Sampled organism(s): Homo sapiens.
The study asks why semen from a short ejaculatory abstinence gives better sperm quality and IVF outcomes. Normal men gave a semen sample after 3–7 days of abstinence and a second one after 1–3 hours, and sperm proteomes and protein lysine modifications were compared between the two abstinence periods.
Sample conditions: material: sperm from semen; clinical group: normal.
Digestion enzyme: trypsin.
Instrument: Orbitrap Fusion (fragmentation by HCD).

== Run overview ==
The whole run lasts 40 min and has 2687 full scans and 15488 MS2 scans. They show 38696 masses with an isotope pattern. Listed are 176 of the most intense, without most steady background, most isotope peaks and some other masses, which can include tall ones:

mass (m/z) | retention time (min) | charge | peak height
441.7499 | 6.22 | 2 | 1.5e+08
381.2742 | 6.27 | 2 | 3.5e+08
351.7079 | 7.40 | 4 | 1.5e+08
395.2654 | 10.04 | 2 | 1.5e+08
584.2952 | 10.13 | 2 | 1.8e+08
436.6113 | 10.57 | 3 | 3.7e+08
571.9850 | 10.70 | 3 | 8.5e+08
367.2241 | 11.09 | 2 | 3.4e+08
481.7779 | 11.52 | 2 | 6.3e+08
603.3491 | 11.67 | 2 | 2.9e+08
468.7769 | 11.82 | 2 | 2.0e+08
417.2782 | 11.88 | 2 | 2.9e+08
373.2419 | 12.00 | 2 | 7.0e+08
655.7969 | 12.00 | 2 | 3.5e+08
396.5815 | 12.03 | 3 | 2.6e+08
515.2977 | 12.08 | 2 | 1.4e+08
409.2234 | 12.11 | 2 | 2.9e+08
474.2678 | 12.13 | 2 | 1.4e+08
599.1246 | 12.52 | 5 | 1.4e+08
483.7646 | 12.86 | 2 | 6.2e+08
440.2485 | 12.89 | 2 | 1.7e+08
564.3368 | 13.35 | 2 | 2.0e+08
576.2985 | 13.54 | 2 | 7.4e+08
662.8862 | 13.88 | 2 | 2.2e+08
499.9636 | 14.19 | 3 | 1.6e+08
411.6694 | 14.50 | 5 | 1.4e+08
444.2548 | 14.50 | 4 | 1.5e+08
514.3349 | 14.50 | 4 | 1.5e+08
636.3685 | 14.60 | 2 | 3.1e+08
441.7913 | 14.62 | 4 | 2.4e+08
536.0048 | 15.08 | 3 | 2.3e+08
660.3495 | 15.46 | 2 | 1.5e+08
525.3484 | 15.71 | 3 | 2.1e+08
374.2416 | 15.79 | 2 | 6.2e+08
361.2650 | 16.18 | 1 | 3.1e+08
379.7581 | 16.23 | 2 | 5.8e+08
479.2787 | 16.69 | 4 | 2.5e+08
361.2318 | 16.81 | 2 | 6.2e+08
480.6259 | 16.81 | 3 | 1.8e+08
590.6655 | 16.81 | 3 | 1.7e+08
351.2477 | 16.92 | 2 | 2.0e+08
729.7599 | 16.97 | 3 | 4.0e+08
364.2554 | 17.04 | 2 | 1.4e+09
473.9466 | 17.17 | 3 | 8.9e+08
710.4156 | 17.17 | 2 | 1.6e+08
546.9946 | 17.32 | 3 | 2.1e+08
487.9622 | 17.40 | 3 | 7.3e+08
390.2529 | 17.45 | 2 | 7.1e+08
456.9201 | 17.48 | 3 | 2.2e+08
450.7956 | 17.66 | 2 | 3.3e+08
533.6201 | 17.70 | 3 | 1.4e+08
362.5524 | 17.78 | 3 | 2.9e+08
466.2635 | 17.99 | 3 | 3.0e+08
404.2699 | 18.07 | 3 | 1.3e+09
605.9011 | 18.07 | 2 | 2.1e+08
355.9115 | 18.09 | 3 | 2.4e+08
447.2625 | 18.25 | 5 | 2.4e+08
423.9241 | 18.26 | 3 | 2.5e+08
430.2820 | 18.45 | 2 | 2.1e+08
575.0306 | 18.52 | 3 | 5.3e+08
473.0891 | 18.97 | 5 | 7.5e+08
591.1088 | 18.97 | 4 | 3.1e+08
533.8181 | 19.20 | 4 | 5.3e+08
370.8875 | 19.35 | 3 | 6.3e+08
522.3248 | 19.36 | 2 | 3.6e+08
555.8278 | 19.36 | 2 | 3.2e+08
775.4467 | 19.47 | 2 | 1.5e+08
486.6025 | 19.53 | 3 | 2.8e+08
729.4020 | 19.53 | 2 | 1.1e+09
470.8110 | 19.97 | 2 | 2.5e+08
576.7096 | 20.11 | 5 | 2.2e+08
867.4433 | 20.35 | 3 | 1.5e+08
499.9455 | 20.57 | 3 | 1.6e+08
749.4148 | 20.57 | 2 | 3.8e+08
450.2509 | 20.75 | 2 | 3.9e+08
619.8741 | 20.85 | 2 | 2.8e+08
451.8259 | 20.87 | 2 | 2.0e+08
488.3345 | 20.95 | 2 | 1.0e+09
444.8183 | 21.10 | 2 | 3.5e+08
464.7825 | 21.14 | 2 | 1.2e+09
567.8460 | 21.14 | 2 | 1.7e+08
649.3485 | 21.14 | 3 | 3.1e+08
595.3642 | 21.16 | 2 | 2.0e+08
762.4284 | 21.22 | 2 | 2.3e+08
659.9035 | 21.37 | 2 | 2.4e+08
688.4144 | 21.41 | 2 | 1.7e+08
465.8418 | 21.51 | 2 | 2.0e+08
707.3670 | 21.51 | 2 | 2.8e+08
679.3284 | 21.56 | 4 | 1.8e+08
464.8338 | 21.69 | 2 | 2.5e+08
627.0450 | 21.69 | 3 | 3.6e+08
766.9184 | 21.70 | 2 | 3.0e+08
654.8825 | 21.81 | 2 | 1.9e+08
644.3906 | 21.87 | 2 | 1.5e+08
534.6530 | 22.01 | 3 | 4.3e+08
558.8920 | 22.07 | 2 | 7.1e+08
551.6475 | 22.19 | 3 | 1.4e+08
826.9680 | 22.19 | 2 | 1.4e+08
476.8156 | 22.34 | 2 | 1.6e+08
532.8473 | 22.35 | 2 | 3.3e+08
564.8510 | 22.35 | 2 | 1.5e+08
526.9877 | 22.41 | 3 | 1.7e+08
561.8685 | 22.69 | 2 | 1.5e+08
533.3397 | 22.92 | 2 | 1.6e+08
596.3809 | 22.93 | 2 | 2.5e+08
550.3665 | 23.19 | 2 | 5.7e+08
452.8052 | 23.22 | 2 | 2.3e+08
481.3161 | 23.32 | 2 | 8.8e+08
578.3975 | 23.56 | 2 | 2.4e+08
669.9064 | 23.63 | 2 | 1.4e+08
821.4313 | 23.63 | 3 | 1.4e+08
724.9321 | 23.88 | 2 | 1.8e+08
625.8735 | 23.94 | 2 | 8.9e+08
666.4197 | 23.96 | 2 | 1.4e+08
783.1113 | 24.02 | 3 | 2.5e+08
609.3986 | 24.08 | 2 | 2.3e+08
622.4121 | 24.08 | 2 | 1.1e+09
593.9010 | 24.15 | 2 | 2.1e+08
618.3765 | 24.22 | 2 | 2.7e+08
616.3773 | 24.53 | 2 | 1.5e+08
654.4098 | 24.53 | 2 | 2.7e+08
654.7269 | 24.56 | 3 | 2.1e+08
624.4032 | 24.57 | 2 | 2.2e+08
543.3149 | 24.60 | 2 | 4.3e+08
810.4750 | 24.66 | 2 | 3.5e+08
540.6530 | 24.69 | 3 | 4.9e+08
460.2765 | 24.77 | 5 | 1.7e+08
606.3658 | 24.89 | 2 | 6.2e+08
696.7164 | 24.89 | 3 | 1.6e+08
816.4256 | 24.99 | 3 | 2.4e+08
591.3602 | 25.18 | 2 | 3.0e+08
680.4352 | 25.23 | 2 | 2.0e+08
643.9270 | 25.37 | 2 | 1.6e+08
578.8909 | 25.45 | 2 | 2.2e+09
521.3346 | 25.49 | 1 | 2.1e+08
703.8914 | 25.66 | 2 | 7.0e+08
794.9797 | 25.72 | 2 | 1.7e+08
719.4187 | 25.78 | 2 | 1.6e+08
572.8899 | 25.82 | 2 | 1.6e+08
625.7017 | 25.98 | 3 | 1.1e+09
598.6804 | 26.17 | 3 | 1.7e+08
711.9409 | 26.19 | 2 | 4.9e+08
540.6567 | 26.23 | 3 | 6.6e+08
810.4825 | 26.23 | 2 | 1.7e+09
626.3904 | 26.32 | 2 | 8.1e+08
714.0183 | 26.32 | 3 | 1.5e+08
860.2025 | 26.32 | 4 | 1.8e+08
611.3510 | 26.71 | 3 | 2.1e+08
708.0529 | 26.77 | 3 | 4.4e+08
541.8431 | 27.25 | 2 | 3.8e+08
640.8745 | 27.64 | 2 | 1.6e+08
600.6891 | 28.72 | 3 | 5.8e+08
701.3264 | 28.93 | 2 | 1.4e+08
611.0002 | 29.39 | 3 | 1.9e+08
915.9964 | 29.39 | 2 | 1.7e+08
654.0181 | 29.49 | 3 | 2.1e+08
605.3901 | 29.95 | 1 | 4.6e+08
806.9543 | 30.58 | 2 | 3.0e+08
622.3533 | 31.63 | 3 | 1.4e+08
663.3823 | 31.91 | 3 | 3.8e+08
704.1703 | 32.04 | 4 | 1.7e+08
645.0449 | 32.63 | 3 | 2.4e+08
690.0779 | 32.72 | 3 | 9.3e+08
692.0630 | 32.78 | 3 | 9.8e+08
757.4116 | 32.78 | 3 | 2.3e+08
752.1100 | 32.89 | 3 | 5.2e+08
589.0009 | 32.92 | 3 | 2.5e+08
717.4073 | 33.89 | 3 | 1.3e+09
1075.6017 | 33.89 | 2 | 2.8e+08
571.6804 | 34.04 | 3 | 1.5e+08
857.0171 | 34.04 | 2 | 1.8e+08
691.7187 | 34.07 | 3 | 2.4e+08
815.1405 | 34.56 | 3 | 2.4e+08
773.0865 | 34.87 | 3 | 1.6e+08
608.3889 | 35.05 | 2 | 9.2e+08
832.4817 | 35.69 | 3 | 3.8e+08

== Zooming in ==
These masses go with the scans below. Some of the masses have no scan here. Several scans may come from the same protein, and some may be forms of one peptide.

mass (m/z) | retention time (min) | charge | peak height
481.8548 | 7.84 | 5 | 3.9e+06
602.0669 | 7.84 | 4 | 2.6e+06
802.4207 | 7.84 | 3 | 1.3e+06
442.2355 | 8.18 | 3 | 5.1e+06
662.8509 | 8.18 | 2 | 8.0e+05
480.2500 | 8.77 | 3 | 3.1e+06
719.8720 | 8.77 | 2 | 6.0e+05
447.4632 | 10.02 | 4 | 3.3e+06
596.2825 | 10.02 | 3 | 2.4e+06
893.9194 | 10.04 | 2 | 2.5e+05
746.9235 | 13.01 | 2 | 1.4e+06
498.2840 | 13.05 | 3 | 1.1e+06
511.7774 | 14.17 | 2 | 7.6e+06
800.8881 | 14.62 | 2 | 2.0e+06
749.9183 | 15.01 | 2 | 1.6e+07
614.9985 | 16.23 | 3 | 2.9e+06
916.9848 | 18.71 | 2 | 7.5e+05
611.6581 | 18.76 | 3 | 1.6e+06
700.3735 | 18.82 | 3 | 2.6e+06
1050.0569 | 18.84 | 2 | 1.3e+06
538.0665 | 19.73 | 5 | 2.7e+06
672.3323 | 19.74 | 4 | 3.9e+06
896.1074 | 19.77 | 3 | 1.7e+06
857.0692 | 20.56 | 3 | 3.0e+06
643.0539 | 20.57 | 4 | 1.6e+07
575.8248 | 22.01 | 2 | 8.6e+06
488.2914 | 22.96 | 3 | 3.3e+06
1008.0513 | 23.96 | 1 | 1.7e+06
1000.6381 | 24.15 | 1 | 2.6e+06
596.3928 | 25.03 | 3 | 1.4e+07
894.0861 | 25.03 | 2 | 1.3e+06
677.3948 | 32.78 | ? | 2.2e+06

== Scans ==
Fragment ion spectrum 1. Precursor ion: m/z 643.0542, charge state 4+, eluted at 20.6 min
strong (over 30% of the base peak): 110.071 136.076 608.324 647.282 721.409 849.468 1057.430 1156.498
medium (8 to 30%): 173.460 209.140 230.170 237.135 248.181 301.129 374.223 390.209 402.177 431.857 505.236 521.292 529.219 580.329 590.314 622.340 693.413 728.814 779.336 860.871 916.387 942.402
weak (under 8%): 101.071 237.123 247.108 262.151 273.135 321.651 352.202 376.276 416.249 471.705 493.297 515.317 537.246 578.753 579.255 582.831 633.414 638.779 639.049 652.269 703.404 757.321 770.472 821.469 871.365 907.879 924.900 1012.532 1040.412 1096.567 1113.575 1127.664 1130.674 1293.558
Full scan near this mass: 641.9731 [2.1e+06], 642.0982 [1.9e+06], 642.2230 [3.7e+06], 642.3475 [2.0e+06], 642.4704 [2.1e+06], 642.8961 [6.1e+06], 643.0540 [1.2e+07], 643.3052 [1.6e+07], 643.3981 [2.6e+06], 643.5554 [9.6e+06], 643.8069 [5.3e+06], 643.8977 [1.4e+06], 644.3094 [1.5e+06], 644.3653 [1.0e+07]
Putative peptide: (+229.16)-GSFSIQYTYHVDANDHDQSR - 0.99
Source protein: Semenogelin-1 (SEMG1, P04279)
Peaks accounted for: imm(Q) (101.071), imm(H) (110.071), imm(Y) (136.076), internal-HV-CO (209.140), whole tag (230.170), internal-HV (237.135), y2 (262.151), internal-YH-CO (273.135), internal-YH (301.129), y5++ (321.651), b2 (374.223), y3 (390.209), internal-TYH (402.177), y11+++ (431.857), y8++ (471.705), a3 (493.297), y4 (505.236), b3 (521.292), y9++ (529.219), y10++ (578.753), y10++ isotope (579.255), a4 (580.329), b4-H2O (590.314), b4 (608.324), y11++ (647.282), a5 (693.413), b5-H2O (703.404), b5 (721.409), y12++ (728.814), y6 (757.321), y13++ (779.336), a6 (821.469), b6 (849.468), y14++ (860.871), y7 (871.365), y15-NH3++ (916.387), y15++ (924.900), y8 (942.402), b7 (1012.532), y9-NH3 (1040.412), y9 (1057.430), b8 (1113.575), y10 (1156.498), y11 (1293.558)

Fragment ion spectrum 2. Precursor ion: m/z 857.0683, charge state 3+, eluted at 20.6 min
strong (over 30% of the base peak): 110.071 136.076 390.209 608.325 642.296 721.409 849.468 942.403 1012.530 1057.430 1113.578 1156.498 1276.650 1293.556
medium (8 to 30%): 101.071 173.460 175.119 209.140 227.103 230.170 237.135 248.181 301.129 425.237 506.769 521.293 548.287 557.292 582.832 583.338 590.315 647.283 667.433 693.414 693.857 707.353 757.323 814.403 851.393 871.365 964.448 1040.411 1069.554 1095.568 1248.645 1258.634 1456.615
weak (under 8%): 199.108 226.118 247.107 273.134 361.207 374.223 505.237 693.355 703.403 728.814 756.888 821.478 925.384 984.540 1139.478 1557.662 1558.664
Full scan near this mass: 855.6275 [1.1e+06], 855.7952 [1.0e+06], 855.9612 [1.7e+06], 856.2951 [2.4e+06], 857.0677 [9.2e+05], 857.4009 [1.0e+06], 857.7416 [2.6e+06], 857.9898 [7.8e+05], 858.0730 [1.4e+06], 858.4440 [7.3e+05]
Same neutral mass as scan 1, at another charge and at about the same time. The peaks in common include scan 1's y6, y7, y8, y9, y10, y11, y11++ and y12++.
Putative peptide: (+229.16)-GSFSIQYTYHVDANDHDQSR - 0.99
Source protein: Semenogelin-1 (SEMG1, P04279)
Peaks accounted for: imm(Q) (101.071), imm(H) (110.071), imm(Y) (136.076), y1 (175.119), internal-HV-CO (209.140), whole tag (230.170), internal-HV (237.135), internal-YH-CO (273.134), internal-YH (301.129), b2 (374.223), y3 (390.209), y4 (505.237), b3 (521.293), b4-H2O (590.315), b4 (608.325), y5 (642.296), y11++ (647.283), a5 (693.414), b5-H2O (703.403), b10++ (707.353), b5 (721.409), y12++ (728.814), b11++ (756.888), y6 (757.323), b12++ (814.403), a6 (821.478), b6 (849.468), precursor-NH3+++ (851.393), y7 (871.365), y8-NH3 (925.384), y8 (942.403), b15++ (964.448), a7 (984.540), b7 (1012.530), y9-NH3 (1040.411), y9 (1057.430), b8-H2O (1095.568), b8 (1113.578), y10-NH3 (1139.478), y10 (1156.498), a9 (1248.645), b9-H2O (1258.634), b9 (1276.650), y11 (1293.556), y12 (1456.615), y13 (1557.662), y13 isotope (1558.664)

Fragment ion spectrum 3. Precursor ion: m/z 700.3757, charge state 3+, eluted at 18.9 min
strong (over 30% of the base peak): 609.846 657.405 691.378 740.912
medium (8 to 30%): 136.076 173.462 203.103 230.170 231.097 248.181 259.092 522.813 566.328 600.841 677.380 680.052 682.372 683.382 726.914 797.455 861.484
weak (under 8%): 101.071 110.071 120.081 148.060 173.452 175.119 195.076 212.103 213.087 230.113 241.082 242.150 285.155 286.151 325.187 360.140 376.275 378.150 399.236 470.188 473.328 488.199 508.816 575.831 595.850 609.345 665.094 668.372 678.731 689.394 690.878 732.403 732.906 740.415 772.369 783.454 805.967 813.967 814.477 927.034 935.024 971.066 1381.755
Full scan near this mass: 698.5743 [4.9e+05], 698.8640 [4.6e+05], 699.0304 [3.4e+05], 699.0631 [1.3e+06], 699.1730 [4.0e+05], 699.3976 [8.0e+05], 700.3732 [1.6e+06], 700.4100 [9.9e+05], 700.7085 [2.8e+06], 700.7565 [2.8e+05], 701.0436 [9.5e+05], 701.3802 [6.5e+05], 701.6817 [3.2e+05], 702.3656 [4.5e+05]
Putative peptide: (+229.16)-K(+229.16)QGGSQSSYVLQTEE - 0.99
Source protein: Semenogelin-1 (SEMG1, P04279)
Peaks accounted for: imm(Q) (101.071), imm(Y) (136.076), y1 (148.060), internal-TE-CO (203.103), internal-QT-H2O (212.103), internal-TE-H2O (213.087), internal-QT (230.113), whole tag (230.170), internal-TE (231.097), internal-LQ (242.150), y2-H2O (259.092), y3-H2O (360.140), y3 (378.150), y4-H2O (488.199), b6++ (522.813), b7++ (566.328), b8-H2O++ (600.841), b8++ (609.846), b9-H2O++ (682.372), b9++ (691.378), b10-NH3++ (732.403), b10-NH3++ isotope (732.906), b10++ (740.912), b11++ (797.455), b12++ (861.484), b9 (1381.755)

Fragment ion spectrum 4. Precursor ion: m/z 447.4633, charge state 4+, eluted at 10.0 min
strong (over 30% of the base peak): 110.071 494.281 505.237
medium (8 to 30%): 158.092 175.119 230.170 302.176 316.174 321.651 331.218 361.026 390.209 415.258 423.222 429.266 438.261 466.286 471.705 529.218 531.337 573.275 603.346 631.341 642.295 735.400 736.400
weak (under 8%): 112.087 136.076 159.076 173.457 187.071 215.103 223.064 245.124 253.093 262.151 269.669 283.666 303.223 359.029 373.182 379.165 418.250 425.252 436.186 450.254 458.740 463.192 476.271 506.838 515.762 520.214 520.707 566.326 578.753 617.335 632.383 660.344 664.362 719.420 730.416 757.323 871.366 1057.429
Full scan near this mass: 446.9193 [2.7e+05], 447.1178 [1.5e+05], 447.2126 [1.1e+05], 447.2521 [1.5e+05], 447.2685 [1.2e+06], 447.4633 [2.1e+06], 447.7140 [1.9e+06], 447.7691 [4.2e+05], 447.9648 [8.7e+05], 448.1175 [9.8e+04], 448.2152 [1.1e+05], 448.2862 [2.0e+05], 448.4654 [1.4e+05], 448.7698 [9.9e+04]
Compared with scan 2, the neutral mass is about 782.36 Da lighter. Shared peaks include that scan's y1, y3, y4, y5, y6, y7 and y9. Moved by the same mass, divided by the ion's charge: that scan's b8 to 331.218 (b1 here), b9 to 494.281 (b2 here), b10++ to 316.174 (b3++ here), b12++ to 423.222 (b5++ here), b15++ to 573.275 (b8++ here).
Putative peptide: (+229.16)-TYHVDANDHDQSR - 0.99
Source protein: Semenogelin-1 (SEMG1, P04279)
Peaks accounted for: imm(H) (110.071), imm(R-NH3) (112.087), imm(Y) (136.076), y1-NH3 (158.092), internal-DA-CO (159.076), y1 (175.119), internal-DA (187.071), internal-VD (215.103), whole tag (230.170), y2-NH3 (245.124), internal-DH (253.093), y2 (262.151), a1 (303.223), b3++ (316.174), y5++ (321.651), b1 (331.218), y3-NH3 (373.182), y6++ (379.165), y3 (390.209), b5++ (423.222), y7++ (436.186), b6++ (458.740), y8-NH3++ (463.192), a2 (466.286), y8++ (471.705), b2-H2O (476.271), b2 (494.281), y4 (505.237), b7++ (515.762), y9-H2O++ (520.214), y9-NH3++ (520.707), y9++ (529.218), b8++ (573.275), y10++ (578.753), a3 (603.346), b3 (631.341), y5 (642.295), b4 (730.416), y6 (757.323), y7 (871.366), y9 (1057.429)

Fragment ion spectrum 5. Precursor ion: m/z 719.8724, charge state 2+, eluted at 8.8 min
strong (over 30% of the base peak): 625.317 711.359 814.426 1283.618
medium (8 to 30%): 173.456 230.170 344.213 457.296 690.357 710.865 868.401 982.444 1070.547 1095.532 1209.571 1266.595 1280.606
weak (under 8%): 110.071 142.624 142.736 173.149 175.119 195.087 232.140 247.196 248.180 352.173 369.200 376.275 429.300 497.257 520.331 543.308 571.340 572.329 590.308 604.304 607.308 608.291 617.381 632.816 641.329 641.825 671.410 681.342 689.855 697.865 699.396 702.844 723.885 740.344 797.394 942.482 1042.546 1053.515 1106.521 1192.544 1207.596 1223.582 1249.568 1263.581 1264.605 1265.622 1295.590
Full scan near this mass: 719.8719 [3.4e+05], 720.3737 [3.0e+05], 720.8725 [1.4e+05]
Putative peptide: (+229.16)-NLNQDQQHGR - 0.99
Source protein: Semenogelin-1 (SEMG1, P04279)
Peaks accounted for: imm(H) (110.071), y1 (175.119), internal-HG (195.087), whole tag (230.170), y2 (232.140), b1 (344.213), y3-NH3 (352.173), y3 (369.200), a2 (429.300), b2 (457.296), y4 (497.257), b3 (571.340), b8++ (604.304), y5-NH3 (608.291), y5 (625.317), b9++ (632.816), b4 (699.396), precursor-H2O++ (710.865), precursor-NH3++ (711.359), y6 (740.344), b5-NH3 (797.394), b5 (814.426), y7 (868.401), b6 (942.482), y8 (982.444), a7 (1042.546), b7-NH3 (1053.515), b7 (1070.547), y9 (1095.532), b8 (1207.596)

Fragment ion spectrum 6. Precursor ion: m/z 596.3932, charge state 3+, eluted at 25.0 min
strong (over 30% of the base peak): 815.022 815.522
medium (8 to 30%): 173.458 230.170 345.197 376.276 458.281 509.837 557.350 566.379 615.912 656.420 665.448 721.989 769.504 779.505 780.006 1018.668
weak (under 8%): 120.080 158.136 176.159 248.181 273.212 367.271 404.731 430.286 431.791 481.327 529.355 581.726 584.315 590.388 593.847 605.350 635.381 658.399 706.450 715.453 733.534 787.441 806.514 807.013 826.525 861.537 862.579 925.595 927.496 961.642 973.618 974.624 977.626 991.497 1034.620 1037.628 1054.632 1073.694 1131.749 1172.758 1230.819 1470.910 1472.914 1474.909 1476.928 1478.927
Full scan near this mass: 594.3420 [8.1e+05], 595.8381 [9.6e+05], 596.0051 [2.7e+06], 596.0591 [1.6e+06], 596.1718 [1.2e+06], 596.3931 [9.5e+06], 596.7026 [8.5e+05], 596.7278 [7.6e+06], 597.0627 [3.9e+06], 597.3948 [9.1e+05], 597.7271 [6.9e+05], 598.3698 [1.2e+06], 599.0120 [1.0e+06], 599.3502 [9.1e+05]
Putative peptide: (+229.16)-DIVVLGVEK(+229.16)K(+229.16) - 0.99
Source protein: Proteasome subunit alpha type-7 (PSMA7, O14818)
Peaks accounted for: whole tag (230.170), b1 (345.197), y2++ (367.271), y1 (376.276), a2 (430.286), y3++ (431.791), b2 (458.281), y4++ (481.327), y5++ (509.837), a3 (529.355), b3 (557.350), y6++ (566.379), precursor-H2O+++ (590.388), y7++ (615.912), b4 (656.420), y8++ (665.448), b9++ (706.450), y9++ (721.989), y2 (733.534), b5 (769.504), b6 (826.525), y3 (862.579), b7 (925.595), y4 (961.642), y5 (1018.668), b8 (1054.632), y6 (1131.749), y7 (1230.819)

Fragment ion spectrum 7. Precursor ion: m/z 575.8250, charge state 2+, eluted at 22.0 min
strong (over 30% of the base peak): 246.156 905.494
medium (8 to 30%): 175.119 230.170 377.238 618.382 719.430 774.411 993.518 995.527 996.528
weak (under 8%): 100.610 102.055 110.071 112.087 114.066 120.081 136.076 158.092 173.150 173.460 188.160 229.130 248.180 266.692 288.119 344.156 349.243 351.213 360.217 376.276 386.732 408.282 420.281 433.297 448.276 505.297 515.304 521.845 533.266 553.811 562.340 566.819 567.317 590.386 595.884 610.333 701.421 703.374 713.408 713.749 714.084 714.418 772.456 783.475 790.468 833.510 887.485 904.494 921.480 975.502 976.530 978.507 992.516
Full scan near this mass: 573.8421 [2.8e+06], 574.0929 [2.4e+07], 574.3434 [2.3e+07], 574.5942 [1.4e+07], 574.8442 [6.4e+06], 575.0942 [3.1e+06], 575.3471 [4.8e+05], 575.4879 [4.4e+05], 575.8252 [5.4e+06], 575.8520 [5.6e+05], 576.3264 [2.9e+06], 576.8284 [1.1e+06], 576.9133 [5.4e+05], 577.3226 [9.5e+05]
Putative peptide: (+229.16)-FAGLTADAR - 0.99
Source protein: Proteasome subunit alpha type-7 (PSMA7, O14818) (or a close relative)
Peaks accounted for: imm(R-NH3) (112.087), imm(F) (120.081), y1-NH3 (158.092), y1 (175.119), y2-NH3 (229.130), whole tag (230.170), y2 (246.156), internal-TAD (288.119), y3-NH3 (344.156), a1 (349.243), b1 (377.238), a2 (420.281), b2 (448.276), b3 (505.297), y5 (533.266), precursor-H2O++ (566.819), precursor-NH3++ (567.317), a4 (590.386), b4 (618.382), b5-H2O (701.421), y7 (703.374), b5 (719.430), b6-H2O (772.456), y8 (774.411), b6 (790.468), b7-H2O (887.485), b7 (905.494), b8 (976.530)

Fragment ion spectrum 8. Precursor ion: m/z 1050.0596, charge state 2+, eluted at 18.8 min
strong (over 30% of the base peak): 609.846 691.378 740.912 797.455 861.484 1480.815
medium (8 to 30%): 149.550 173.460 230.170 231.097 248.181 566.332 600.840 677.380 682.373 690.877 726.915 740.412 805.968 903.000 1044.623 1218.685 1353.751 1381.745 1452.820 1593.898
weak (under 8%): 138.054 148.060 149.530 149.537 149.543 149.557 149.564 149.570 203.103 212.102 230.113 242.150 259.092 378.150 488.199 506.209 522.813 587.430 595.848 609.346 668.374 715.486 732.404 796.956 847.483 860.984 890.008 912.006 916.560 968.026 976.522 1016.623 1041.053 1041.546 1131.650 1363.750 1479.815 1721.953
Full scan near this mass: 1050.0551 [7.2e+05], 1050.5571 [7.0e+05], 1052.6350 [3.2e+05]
The same neutral mass as scan 3, at another charge and at about the same time. Recurring here: scan 3's b8++, b9, b9++, b10++, b11++, b12++, y1 and y3.
Putative peptide: (+229.16)-K(+229.16)QGGSQSSYVLQTEE - 0.99
Source protein: Semenogelin-1 (SEMG1, P04279)
Peaks accounted for: y1 (148.060), internal-TE-CO (203.103), internal-QT-H2O (212.102), internal-QT (230.113), whole tag (230.170), internal-TE (231.097), internal-LQ (242.150), y2-H2O (259.092), y3 (378.150), y4-H2O (488.199), y4 (506.209), b7++ (566.332), b1 (587.430), b8-H2O++ (600.840), b8++ (609.846), b9-H2O++ (682.373), b9++ (691.378), b2 (715.486), b10-NH3++ (732.404), b10++ (740.912), b11++ (797.455), b12++ (861.484), b13-H2O++ (903.000), b13++ (912.006), b5 (916.560), b14++ (976.522), a6 (1016.623), precursor-H2O++ (1041.053), precursor-NH3++ (1041.546), b6 (1044.623), b7 (1131.650), b8 (1218.685), a9 (1353.751), b9 (1381.745), a10 (1452.820), b10 (1480.815), b11 (1593.898), b12 (1721.953)

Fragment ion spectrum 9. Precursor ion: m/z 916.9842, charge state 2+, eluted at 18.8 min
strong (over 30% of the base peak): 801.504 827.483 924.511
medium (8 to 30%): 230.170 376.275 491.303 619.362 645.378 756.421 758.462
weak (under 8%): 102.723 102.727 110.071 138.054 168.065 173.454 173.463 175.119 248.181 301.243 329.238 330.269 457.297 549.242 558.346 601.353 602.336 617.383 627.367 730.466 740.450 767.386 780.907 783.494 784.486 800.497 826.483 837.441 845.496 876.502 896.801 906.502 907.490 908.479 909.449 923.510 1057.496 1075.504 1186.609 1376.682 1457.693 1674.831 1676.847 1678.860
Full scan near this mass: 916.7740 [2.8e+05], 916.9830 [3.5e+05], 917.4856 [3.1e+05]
Putative peptide: (+229.16)-VQTSLC(+47.98)PAHQDK(+229.16) - 0.90
Source protein: Semenogelin-1 (SEMG1, P04279)
Peaks accounted for: imm(H) (110.071), whole tag (230.170), a1 (301.243), b1 (329.238), y1 (376.275), b2 (457.297), y2 (491.303), internal-PAHQD (549.242), b3 (558.346), y3-H2O (601.353), y3-NH3 (602.336), a4 (617.383), y3 (619.362), b4-H2O (627.367), b4 (645.378), a5 (730.466), b5-H2O (740.450), y4 (756.421), b5 (758.462), y6-H2O (906.502), y6-NH3 (907.490), precursor-NH3++ (908.479), b6 (909.449), y6 (924.511), y7-H2O (1057.496), y7 (1075.504), b11 (1457.693)

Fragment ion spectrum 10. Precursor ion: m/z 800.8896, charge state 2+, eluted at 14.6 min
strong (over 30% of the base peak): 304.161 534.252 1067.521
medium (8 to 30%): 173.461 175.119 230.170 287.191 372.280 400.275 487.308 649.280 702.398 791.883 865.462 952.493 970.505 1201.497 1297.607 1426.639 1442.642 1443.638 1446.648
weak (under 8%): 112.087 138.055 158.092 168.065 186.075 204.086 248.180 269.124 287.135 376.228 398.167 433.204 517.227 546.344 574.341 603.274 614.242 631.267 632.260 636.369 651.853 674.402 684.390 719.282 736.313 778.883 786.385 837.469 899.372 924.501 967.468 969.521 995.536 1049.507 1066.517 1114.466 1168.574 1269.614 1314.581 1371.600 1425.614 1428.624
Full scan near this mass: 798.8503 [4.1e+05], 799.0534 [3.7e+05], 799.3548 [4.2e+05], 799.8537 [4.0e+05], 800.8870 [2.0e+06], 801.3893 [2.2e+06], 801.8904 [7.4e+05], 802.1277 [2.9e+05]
Putative peptide: (+229.16)-GISSQYSN(+0.98)TEER - 0.99
Source protein: Semenogelin-1 (SEMG1, P04279)
Peaks accounted for: imm(R-NH3) (112.087), y1-NH3 (158.092), y1 (175.119), whole tag (230.170), y2-NH3 (287.135), b1 (287.191), y2 (304.161), a2 (372.280), b2 (400.275), y3 (433.204), b3 (487.308), y4-NH3 (517.227), y4 (534.252), a4 (546.344), b4 (574.341), y5-H2O (631.267), y5 (649.280), a5 (674.402), b5-H2O (684.390), b5 (702.398), y6-NH3 (719.282), y6 (736.313), precursor-H2O++ (791.883), a6 (837.469), b6 (865.462), y7 (899.372), a7 (924.501), b7 (952.493), b8-H2O (1049.507), b8 (1067.521), y9 (1114.466), b9 (1168.574), y10 (1201.497), a10 (1269.614), b10 (1297.607), y11 (1314.581)

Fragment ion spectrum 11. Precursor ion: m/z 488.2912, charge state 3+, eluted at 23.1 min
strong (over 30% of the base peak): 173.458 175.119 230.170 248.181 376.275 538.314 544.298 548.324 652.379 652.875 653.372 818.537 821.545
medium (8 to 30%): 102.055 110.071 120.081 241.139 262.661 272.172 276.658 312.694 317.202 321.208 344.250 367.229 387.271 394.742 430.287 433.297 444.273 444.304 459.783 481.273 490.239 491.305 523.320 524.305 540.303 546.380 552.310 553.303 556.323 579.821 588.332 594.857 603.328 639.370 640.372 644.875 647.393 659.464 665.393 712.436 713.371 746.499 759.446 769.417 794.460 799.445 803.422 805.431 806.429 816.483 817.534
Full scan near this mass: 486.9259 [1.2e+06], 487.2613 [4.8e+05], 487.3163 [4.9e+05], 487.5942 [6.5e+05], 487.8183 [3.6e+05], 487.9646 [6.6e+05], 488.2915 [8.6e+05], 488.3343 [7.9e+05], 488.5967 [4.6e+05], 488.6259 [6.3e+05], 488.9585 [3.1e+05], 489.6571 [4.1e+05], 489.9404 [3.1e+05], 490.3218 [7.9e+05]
Putative peptide: (+229.16)-RPWFVGDK(+229.16) - 0.99
Source protein: Glutathione S-transferase Mu 4 (GSTM4, Q03013)
Peaks accounted for: imm(F) (120.081), whole tag (230.170), y1 (376.275), y2 (491.305), b7++ (544.298), y3 (548.324), y4 (647.393), b3-NH3 (652.379), y5 (794.460), b4-NH3 (799.445)

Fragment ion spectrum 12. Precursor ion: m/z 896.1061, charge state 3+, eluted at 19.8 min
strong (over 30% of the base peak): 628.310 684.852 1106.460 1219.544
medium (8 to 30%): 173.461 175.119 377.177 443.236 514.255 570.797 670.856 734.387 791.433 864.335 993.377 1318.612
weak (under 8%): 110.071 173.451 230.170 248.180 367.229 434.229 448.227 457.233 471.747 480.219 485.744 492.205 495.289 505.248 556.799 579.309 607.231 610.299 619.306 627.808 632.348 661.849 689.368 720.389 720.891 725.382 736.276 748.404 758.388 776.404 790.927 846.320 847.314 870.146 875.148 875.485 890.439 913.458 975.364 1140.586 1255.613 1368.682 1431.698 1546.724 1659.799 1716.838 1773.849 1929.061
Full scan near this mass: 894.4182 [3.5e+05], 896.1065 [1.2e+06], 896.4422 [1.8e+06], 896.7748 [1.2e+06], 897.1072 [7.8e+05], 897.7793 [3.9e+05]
Putative peptide: (+229.16)-HQHGSHGGLDIVIIEQEDDSDR - 0.99
Source protein: Semenogelin-1 (SEMG1, P04279)
Peaks accounted for: imm(H) (110.071), y1 (175.119), whole tag (230.170), b1 (367.229), y3 (377.177), b6-H2O++ (448.227), b6++ (457.233), b7++ (485.744), y4 (492.205), b2 (495.289), b8-H2O++ (505.248), b8++ (514.255), b9++ (570.797), y5 (607.231), b10-H2O++ (619.306), b10++ (628.310), b3 (632.348), b11++ (684.852), b4 (689.368), b12-H2O++ (725.382), b12++ (734.387), y6 (736.276), a5 (748.404), b5-H2O (758.388), b5 (776.404), b13++ (790.927), b13++ isotope (791.433), y7-H2O (846.320), y7-NH3 (847.314), y7 (864.335), precursor-NH3+++ (890.439), b6 (913.458), y8-H2O (975.364), y8 (993.377), y9 (1106.460), b9 (1140.586), y10 (1219.544), b10 (1255.613), y11 (1318.612), y12 (1431.698), y13 (1546.724), y14 (1659.799), y15 (1716.838), y16 (1773.849)

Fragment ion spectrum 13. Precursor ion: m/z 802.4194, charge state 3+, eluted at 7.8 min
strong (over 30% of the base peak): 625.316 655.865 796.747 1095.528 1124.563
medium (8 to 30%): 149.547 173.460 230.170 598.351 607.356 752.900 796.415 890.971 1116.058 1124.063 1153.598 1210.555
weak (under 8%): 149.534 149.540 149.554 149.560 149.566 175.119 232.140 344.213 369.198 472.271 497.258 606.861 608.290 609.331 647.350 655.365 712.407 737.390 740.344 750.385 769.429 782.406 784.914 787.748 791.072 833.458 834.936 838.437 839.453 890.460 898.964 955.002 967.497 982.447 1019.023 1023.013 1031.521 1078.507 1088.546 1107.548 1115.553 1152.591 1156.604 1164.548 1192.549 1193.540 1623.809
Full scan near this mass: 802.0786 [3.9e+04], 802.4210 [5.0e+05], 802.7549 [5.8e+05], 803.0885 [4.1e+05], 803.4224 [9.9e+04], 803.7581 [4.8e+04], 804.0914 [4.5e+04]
Against scan 5, this peptide measures about 966.51 Da heavier. Recurring here: scan 5's y1, y2, y3, y4, y5, y6, y8 and y9.
Putative peptide: (+229.16)-NQHQTK(+229.16)N(+0.98)LNQDQQHGR - 0.99
Source protein: Semenogelin-1 (SEMG1, P04279)
Peaks accounted for: y1 (175.119), whole tag (230.170), y2 (232.140), b1 (344.213), y3 (369.198), b2 (472.271), y4 (497.258), b6++ (598.351), y5-NH3 (608.290), b3 (609.331), y5 (625.316), b7-NH3++ (647.350), b7++ (655.865), b8++ (712.407), b4 (737.390), y6 (740.344), b9++ (769.429), precursor-H2O+++ (796.415), precursor-NH3+++ (796.747), b10++ (833.458), y12++ (834.936), b5 (838.437), b11++ (890.971), y13++ (898.964), b12++ (955.002), y14++ (967.497), y8 (982.447), b13++ (1019.023), y15-NH3++ (1023.013), y15++ (1031.521), y9-NH3 (1078.507), y9 (1095.528), b15-NH3++ (1107.548), y10-H2O (1192.549), y10-NH3 (1193.540), y10 (1210.555)

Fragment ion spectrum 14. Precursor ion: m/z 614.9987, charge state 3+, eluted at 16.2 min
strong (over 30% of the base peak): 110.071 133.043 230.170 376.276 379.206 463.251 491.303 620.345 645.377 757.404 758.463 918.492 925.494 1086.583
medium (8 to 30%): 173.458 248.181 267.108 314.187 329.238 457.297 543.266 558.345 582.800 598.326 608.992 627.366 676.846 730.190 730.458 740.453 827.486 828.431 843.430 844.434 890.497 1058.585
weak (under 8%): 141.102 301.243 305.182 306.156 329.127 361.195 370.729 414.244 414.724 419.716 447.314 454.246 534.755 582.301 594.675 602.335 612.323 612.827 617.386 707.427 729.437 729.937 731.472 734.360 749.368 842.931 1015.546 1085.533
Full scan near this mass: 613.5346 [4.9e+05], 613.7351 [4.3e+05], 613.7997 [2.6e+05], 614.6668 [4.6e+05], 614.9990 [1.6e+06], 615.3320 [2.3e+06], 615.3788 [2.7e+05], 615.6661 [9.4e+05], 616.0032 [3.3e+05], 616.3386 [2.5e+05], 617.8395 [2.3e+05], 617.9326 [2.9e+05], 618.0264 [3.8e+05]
Against scan 9, this peptide measures about 10.02 Da heavier. Shared peaks include that scan's b1, b2, b3, b4, b5, y1 and y2. Moved by the same mass: scan 9's y7 to 1085.533.
Putative peptide: (+229.16)-VQTSLC(+57.02)PAHQ(+0.98)DK(+229.16) - 0.99
Source protein: Semenogelin-1 (SEMG1, P04279)
Peaks accounted for: imm(H) (110.071), imm(C(cam)) (133.043), whole tag (230.170), internal-HQ(+0.98) (267.108), a1 (301.243), internal-PAH (306.156), internal-C(+57.02)PA (329.127), b1 (329.238), y1 (376.276), y4++ (379.206), y5++ (414.724), y6-H2O++ (454.246), b2 (457.297), y6++ (463.251), y2 (491.303), y7-NH3++ (534.755), y7++ (543.266), b3 (558.345), y3-H2O (602.335), precursor-H2O+++ (608.992), b9++ (612.323), b9++ isotope (612.827), a4 (617.386), y3 (620.345), b4-H2O (627.366), b4 (645.377), b10++ (676.846), b11++ (734.360), b5-H2O (740.453), y11-NH3++ (749.368), y4 (757.404), b5 (758.463), a6 (890.497), b6 (918.492), y6 (925.494), b7 (1015.546), a8 (1058.585), y7 (1085.533), b8 (1086.583)

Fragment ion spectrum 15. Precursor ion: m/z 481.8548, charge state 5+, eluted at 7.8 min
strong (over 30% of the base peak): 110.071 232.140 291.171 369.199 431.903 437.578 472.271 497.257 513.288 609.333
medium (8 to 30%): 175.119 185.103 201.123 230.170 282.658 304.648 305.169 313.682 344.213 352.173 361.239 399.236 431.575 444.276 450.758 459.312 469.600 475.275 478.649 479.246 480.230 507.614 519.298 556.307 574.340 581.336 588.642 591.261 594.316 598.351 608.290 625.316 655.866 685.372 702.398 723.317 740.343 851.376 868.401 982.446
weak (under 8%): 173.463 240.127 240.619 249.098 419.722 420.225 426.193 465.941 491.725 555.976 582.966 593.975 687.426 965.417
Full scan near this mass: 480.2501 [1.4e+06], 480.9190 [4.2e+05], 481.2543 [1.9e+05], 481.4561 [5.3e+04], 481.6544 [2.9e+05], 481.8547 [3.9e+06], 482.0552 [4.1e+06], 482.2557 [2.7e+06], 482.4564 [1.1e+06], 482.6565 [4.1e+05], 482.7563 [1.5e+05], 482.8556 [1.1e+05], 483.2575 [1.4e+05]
Same neutral mass as scan 13, in a different charge state and at about the same time. Recurring here: scan 13's b7++, y1, y2, y3, y4, y5, y6 and y8.
Putative peptide: (+229.16)-NQHQTK(+229.16)N(+0.98)LNQDQQHGR - 0.95
Source protein: Semenogelin-1 (SEMG1, P04279)
Peaks accounted for: imm(H) (110.071), y1 (175.119), y3++ (185.103), whole tag (230.170), y2 (232.140), y4-NH3++ (240.619), y5-NH3++ (304.648), b3++ (305.169), b1 (344.213), y3-NH3 (352.173), y3 (369.199), b6+++ (399.236), b5++ (419.722), b5++ isotope (420.225), y7-NH3++ (426.193), b7+++ (437.578), a2 (444.276), internal-TK(+229.16) (459.312), b2 (472.271), b8+++ (475.275), y4-H2O (479.246), y4-NH3 (480.230), y8++ (491.725), y4 (497.257), b9+++ (513.288), b10+++ (555.976), b10+++ isotope (556.307), internal-TK(+229.16)N(+0.98) (574.340), a3 (581.336), b11+++ (594.316), b6++ (598.351), y5-NH3 (608.290), b3 (609.333), y5 (625.316), b7++ (655.866), internal-TK(+229.16)N(+0.98)L (687.426), internal-QTK(+229.16)N(+0.98) (702.398), y6-NH3 (723.317), y6 (740.343), y7-NH3 (851.376), y7 (868.401), y8-NH3 (965.417), y8 (982.446)

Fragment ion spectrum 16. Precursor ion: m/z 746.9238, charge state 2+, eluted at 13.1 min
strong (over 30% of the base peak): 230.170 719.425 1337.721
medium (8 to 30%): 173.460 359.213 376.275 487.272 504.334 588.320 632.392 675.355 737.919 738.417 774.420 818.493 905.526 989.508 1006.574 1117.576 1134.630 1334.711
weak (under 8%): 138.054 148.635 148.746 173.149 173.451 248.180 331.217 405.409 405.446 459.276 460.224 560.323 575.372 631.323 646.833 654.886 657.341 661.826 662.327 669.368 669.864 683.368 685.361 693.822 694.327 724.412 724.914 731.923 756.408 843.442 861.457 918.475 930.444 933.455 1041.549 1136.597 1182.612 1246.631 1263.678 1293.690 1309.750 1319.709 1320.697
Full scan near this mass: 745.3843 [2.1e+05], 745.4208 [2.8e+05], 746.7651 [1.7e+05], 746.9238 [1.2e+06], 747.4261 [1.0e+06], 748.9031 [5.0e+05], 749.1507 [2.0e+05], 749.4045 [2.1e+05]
Putative peptide: (+229.16)-EQTSVSGAQK(+229.16) - 0.99
Source protein: Semenogelin-1 (SEMG1, P04279)
Peaks accounted for: whole tag (230.170), a1 (331.217), b1 (359.213), y1 (376.275), a2 (459.276), b2 (487.272), y2 (504.334), a3 (560.323), y3 (575.372), b3 (588.320), y4 (632.392), b4-H2O (657.341), b4 (675.355), y5 (719.425), precursor-H2O++ (737.919), precursor-H2O++ isotope (738.417), b5-H2O (756.408), b5 (774.420), y6 (818.493), b6-H2O (843.442), b6 (861.457), y7 (905.526), b7 (918.475), b8 (989.508), y8 (1006.574), b9 (1117.576), y9 (1134.630)

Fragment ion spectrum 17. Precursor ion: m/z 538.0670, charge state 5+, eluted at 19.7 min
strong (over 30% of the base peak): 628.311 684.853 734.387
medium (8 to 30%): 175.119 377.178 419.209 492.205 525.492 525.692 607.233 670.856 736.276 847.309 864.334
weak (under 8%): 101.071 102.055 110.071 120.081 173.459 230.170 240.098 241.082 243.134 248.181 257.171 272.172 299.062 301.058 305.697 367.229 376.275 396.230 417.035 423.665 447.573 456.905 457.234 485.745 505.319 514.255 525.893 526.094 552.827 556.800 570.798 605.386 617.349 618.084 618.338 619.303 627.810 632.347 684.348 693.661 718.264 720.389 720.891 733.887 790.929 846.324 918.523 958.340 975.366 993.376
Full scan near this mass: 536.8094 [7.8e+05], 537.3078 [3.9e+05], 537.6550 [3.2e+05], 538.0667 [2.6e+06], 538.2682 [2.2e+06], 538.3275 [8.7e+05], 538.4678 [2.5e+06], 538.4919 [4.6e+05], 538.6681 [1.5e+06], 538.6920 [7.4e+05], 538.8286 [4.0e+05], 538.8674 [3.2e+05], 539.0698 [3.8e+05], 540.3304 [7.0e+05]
Same neutral mass as scan 12, at another charge and at about the same time. Recurring here: that scan's b13++, y1, y3, y4, y5, y6, y7 and y8.
Putative peptide: (+229.16)-HQHGSHGGLDIVIIEQEDDSDR - 0.99
Source protein: Semenogelin-1 (SEMG1, P04279)
Peaks accounted for: imm(Q) (101.071), imm(E) (102.055), imm(H) (110.071), y1 (175.119), whole tag (230.170), internal-IE (243.134), b1 (367.229), y3 (377.178), b10+++ (419.209), y7-H2O++ (423.665), b11+++ (456.905), b6++ (457.234), b7++ (485.745), y4 (492.205), b8++ (514.255), b9++ (570.798), y5 (607.233), b10-H2O++ (619.303), b10++ (628.311), b3 (632.347), b11++ (684.853), y6-H2O (718.264), b12++ (734.387), y6 (736.276), b13++ (790.929), y7-H2O (846.324), y7-NH3 (847.309), y7 (864.334), y8-H2O (975.366), y8 (993.376)

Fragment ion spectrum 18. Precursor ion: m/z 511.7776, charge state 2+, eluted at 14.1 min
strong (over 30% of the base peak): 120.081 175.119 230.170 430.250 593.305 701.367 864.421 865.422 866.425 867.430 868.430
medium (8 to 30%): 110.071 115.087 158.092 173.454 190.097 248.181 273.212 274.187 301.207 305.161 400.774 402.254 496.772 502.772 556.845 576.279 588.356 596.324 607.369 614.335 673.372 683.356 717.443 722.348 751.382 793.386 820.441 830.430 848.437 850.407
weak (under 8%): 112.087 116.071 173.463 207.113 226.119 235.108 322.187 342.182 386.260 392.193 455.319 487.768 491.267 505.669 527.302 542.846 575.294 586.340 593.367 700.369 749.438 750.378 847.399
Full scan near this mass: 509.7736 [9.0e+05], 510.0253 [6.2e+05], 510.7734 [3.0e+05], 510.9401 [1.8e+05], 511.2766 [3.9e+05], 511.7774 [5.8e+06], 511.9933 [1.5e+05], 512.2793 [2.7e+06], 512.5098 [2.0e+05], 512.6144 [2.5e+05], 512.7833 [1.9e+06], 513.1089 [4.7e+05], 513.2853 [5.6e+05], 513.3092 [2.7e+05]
Putative peptide: (+229.16)-AEPSSFR - 0.99
Source protein: Phosphoethanolamine/phosphocholine phosphatase (PHOSPHO1, Q8TCT1)
Peaks accounted for: imm(R-NH3) (112.087), imm(F) (120.081), y1-NH3 (158.092), y1 (175.119), internal-SF-CO (207.113), whole tag (230.170), internal-SF (235.108), a1 (273.212), b1 (301.207), y2-NH3 (305.161), y2 (322.187), y3-NH3 (392.193), a2 (402.254), b2 (430.250), precursor-H2O++ (502.772), b3 (527.302), y5-H2O (575.294), y5-NH3 (576.279), a4 (586.340), y5 (593.305), b4-H2O (596.324), b4 (614.335), a5 (673.372), b5-H2O (683.356), b5 (701.367), y6 (722.348), a6 (820.441), b6-H2O (830.430), b6 (848.437)

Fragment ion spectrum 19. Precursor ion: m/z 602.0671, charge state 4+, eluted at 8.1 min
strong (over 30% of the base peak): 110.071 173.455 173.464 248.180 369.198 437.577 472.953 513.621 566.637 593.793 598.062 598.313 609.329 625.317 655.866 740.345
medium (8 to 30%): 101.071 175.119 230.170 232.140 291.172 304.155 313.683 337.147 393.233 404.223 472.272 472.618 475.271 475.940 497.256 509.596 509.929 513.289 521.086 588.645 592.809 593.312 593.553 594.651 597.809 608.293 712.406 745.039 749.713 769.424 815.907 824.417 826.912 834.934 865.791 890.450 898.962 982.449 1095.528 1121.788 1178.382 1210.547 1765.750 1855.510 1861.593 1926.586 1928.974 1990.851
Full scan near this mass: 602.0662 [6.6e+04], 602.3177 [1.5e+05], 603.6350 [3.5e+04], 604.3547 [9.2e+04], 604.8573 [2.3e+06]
Same neutral mass as scan 15, at another charge and at about the same time. Shared peaks include scan 15's b9+++, y1, y2, y3, y4, y5, y6 and y8.
Putative peptide: (+229.16)-NQHQTK(+229.16)N(+0.98)LNQDQQHGR - 0.99
Source protein: Semenogelin-1 (SEMG1, P04279)
Peaks accounted for: imm(Q) (101.071), imm(H) (110.071), y1 (175.119), whole tag (230.170), y2 (232.140), y3 (369.198), b7+++ (437.577), b2 (472.272), b8+++ (475.271), y4 (497.256), b9+++ (513.289), b9+++ isotope (513.621), precursor-NH3++++ (597.809), y5-NH3 (608.293), b3 (609.329), y5 (625.317), b7++ (655.866), b8++ (712.406), y6 (740.345), b9++ (769.424), y12++ (834.934), y13-NH3++ (890.450), y13++ (898.962), y8 (982.449), y9 (1095.528), y10 (1210.547)

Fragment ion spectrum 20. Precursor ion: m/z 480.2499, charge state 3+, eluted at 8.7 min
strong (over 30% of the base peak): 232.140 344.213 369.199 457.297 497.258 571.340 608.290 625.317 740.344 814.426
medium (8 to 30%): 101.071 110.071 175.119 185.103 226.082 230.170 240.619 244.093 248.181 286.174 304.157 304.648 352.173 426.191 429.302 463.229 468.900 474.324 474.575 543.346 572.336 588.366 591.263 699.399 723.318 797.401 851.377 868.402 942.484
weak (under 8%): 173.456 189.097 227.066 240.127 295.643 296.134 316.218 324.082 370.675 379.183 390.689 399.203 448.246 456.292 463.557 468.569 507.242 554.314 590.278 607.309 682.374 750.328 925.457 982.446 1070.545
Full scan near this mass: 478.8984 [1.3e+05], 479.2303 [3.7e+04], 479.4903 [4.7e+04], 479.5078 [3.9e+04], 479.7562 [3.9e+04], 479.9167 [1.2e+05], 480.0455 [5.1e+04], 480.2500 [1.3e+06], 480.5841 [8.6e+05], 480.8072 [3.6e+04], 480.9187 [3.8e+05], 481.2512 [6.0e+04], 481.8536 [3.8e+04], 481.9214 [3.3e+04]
Same neutral mass as scan 5, in a different charge state and at about the same time. Shared peaks include scan 5's y1, y2, y3, y4, y5, y6, y7 and y8.
Putative peptide: (+229.16)-NLNQDQQHGR - 0.99
Source protein: Semenogelin-1 (SEMG1, P04279)
Peaks accounted for: imm(Q) (101.071), imm(H) (110.071), y1 (175.119), y3++ (185.103), whole tag (230.170), y2 (232.140), y4-NH3++ (240.619), internal-QD (244.093), y5-NH3++ (304.648), a1 (316.218), b1 (344.213), y3-NH3 (352.173), y3 (369.199), y6++ (370.675), y7-NH3++ (426.191), a2 (429.302), b2 (457.297), precursor-NH3+++ (474.575), y4 (497.258), a3 (543.346), b3-NH3 (554.314), b3 (571.340), y5-NH3 (608.290), y5 (625.317), b4-NH3 (682.374), b4 (699.399), y6-NH3 (723.318), y6 (740.344), b5-NH3 (797.401), b5 (814.426), y7-NH3 (851.377), y7 (868.402), b6-NH3 (925.457), b6 (942.484), y8 (982.446), b7 (1070.545)

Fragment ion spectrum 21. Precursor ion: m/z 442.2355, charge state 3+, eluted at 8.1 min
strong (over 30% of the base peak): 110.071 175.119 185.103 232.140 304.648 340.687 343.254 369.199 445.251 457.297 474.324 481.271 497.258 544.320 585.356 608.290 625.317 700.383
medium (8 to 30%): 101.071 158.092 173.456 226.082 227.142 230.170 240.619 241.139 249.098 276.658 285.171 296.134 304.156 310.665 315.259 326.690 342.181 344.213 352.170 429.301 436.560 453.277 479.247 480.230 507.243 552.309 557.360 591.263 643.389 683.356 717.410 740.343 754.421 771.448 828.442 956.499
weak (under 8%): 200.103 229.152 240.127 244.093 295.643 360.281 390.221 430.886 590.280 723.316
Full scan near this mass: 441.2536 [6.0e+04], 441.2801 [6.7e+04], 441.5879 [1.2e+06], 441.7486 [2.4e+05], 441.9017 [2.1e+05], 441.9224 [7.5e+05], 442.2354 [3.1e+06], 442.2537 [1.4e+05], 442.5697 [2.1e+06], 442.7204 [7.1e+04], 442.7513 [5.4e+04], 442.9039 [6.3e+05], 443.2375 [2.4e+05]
Relative to scan 20, this peptide measures about 114.04 Da lighter. Shared peaks include scan 20's y1, y2, y3, y3++, y4, y5 and y6. Shifted by that mass: scan 20's b2 to 343.254 (b1 here), b3 to 457.297 (b2 here), b4 to 585.356 (b3 here), b5 to 700.383 (b4 here), b6 to 828.442 (b5 here).
Putative peptide: (+229.16)-LNQDQQHGR - 0.99
Source protein: Semenogelin-1 (SEMG1, P04279)
Peaks accounted for: imm(Q) (101.071), imm(H) (110.071), y1-NH3 (158.092), y1 (175.119), y3++ (185.103), whole tag (230.170), y2 (232.140), y4-NH3++ (240.619), internal-QD (244.093), y5-NH3++ (304.648), a1 (315.259), b1 (343.254), y3-NH3 (352.170), y3 (369.199), a2 (429.301), precursor-NH3+++ (436.560), b2 (457.297), y4-H2O (479.247), y4-NH3 (480.230), y4 (497.258), a3 (557.360), b3 (585.356), y5-NH3 (608.290), y5 (625.317), b4-NH3 (683.356), b4 (700.383), y6-NH3 (723.316), y6 (740.343), b5 (828.442), b6 (956.499)

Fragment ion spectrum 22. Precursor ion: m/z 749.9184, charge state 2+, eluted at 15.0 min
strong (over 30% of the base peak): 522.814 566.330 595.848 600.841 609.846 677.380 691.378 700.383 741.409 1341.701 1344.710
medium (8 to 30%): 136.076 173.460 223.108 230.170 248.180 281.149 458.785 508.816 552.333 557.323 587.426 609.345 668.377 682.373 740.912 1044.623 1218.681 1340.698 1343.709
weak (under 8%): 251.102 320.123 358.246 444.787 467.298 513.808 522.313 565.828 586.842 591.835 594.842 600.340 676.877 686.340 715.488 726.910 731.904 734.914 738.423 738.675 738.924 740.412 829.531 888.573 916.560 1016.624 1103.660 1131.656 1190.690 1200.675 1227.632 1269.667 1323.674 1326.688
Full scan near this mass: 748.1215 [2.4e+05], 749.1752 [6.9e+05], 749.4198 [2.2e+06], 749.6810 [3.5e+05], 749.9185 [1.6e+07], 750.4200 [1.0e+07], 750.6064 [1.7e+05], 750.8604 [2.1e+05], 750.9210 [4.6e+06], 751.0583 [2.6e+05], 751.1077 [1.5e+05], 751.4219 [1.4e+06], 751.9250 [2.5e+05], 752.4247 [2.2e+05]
Relative to scan 8, this peptide measures about 600.28 Da lighter. Shared peaks include scan 8's b2, b5, b6, b7, b7++, b8, b8++ and b9++.
Putative peptide: (+229.16)-K(+229.16)QGGSQSSYV - 0.99
Source protein: Semenogelin-1 (SEMG1, P04279)
Peaks accounted for: imm(Y) (136.076), internal-SY-CO (223.108), whole tag (230.170), internal-SY (251.102), y2 (281.149), b5++ (458.785), b6-H2O++ (513.808), b6++ (522.814), b7-H2O++ (557.323), b7++ (566.330), b1 (587.426), b8-H2O++ (600.841), b8++ (609.846), b9-H2O++ (682.373), b9++ (691.378), b2 (715.488), precursor-H2O++ (740.912), precursor-NH3++ (741.409), b4 (829.531), a5 (888.573), b5 (916.560), a6 (1016.624), b6 (1044.623), a7 (1103.660), b7 (1131.656), a8 (1190.690), b8-H2O (1200.675), b8 (1218.681)

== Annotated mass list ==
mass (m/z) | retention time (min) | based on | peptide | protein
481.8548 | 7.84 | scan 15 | (+229.16)-NQHQTK(+229.16)N(+0.98)LNQDQQHGR | SEMG1
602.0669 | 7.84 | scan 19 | (+229.16)-NQHQTK(+229.16)N(+0.98)LNQDQQHGR | SEMG1
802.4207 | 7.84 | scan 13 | (+229.16)-NQHQTK(+229.16)N(+0.98)LNQDQQHGR | SEMG1
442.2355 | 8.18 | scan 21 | (+229.16)-LNQDQQHGR | SEMG1
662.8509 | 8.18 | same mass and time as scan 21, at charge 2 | (+229.16)-LNQDQQHGR | SEMG1
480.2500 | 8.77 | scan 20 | (+229.16)-NLNQDQQHGR | SEMG1
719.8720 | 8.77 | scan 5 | (+229.16)-NLNQDQQHGR | SEMG1
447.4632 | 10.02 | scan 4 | (+229.16)-TYHVDANDHDQSR | SEMG1
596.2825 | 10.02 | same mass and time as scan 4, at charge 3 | (+229.16)-TYHVDANDHDQSR | SEMG1
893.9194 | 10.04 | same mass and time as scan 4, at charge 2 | (+229.16)-TYHVDANDHDQSR | SEMG1
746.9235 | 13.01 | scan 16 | (+229.16)-EQTSVSGAQK(+229.16) | SEMG1
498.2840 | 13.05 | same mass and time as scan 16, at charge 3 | (+229.16)-EQTSVSGAQK(+229.16) | SEMG1
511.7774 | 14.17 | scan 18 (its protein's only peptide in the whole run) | (+229.16)-AEPSSFR | PHOSPHO1 (rests on one peptide)
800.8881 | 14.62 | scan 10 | (+229.16)-GISSQYSN(+0.98)TEER | SEMG1
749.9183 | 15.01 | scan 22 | (+229.16)-K(+229.16)QGGSQSSYV | SEMG1
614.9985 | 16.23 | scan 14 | (+229.16)-VQTSLC(+57.02)PAHQ(+0.98)DK(+229.16) | SEMG1
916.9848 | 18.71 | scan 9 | (+229.16)-VQTSLC(+47.98)PAHQDK(+229.16) | SEMG1
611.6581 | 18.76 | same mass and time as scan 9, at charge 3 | (+229.16)-VQTSLC(+47.98)PAHQDK(+229.16) | SEMG1
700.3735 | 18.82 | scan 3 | (+229.16)-K(+229.16)QGGSQSSYVLQTEE | SEMG1
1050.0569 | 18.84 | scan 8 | (+229.16)-K(+229.16)QGGSQSSYVLQTEE | SEMG1
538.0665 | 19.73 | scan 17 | (+229.16)-HQHGSHGGLDIVIIEQEDDSDR | SEMG1
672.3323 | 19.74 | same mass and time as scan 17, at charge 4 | (+229.16)-HQHGSHGGLDIVIIEQEDDSDR | SEMG1
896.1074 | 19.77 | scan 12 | (+229.16)-HQHGSHGGLDIVIIEQEDDSDR | SEMG1
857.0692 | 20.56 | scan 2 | (+229.16)-GSFSIQYTYHVDANDHDQSR | SEMG1
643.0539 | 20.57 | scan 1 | (+229.16)-GSFSIQYTYHVDANDHDQSR | SEMG1
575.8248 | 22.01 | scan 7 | (+229.16)-FAGLTADAR | PSMA7 (or a close relative)
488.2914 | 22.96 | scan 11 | (+229.16)-RPWFVGDK(+229.16) | GSTM4
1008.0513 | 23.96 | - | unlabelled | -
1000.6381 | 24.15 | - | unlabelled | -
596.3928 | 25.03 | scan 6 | (+229.16)-DIVVLGVEK(+229.16)K(+229.16) | PSMA7
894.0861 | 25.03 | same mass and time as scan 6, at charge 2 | (+229.16)-DIVVLGVEK(+229.16)K(+229.16) | PSMA7
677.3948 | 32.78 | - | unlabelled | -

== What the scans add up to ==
- Scans 1, 2, 3, 4, 5, 8, 9, 10, 12, 13, 14, 15, 16, 17, 19, 20, 21 and 22: 11 peptides of Semenogelin-1 (SEMG1, P04279). These scans cover residues 61-80, 154-165, 174-183, 186-200, 234-245, 266-281 and 426-447 of its 462 residues.
- Scans 6 and 7: 2 peptides of Proteasome subunit alpha type-7 (PSMA7, O14818). These scans cover residues 39-48 and 73-81 of its 248 residues. 1 of the peptides could also come from a close relative.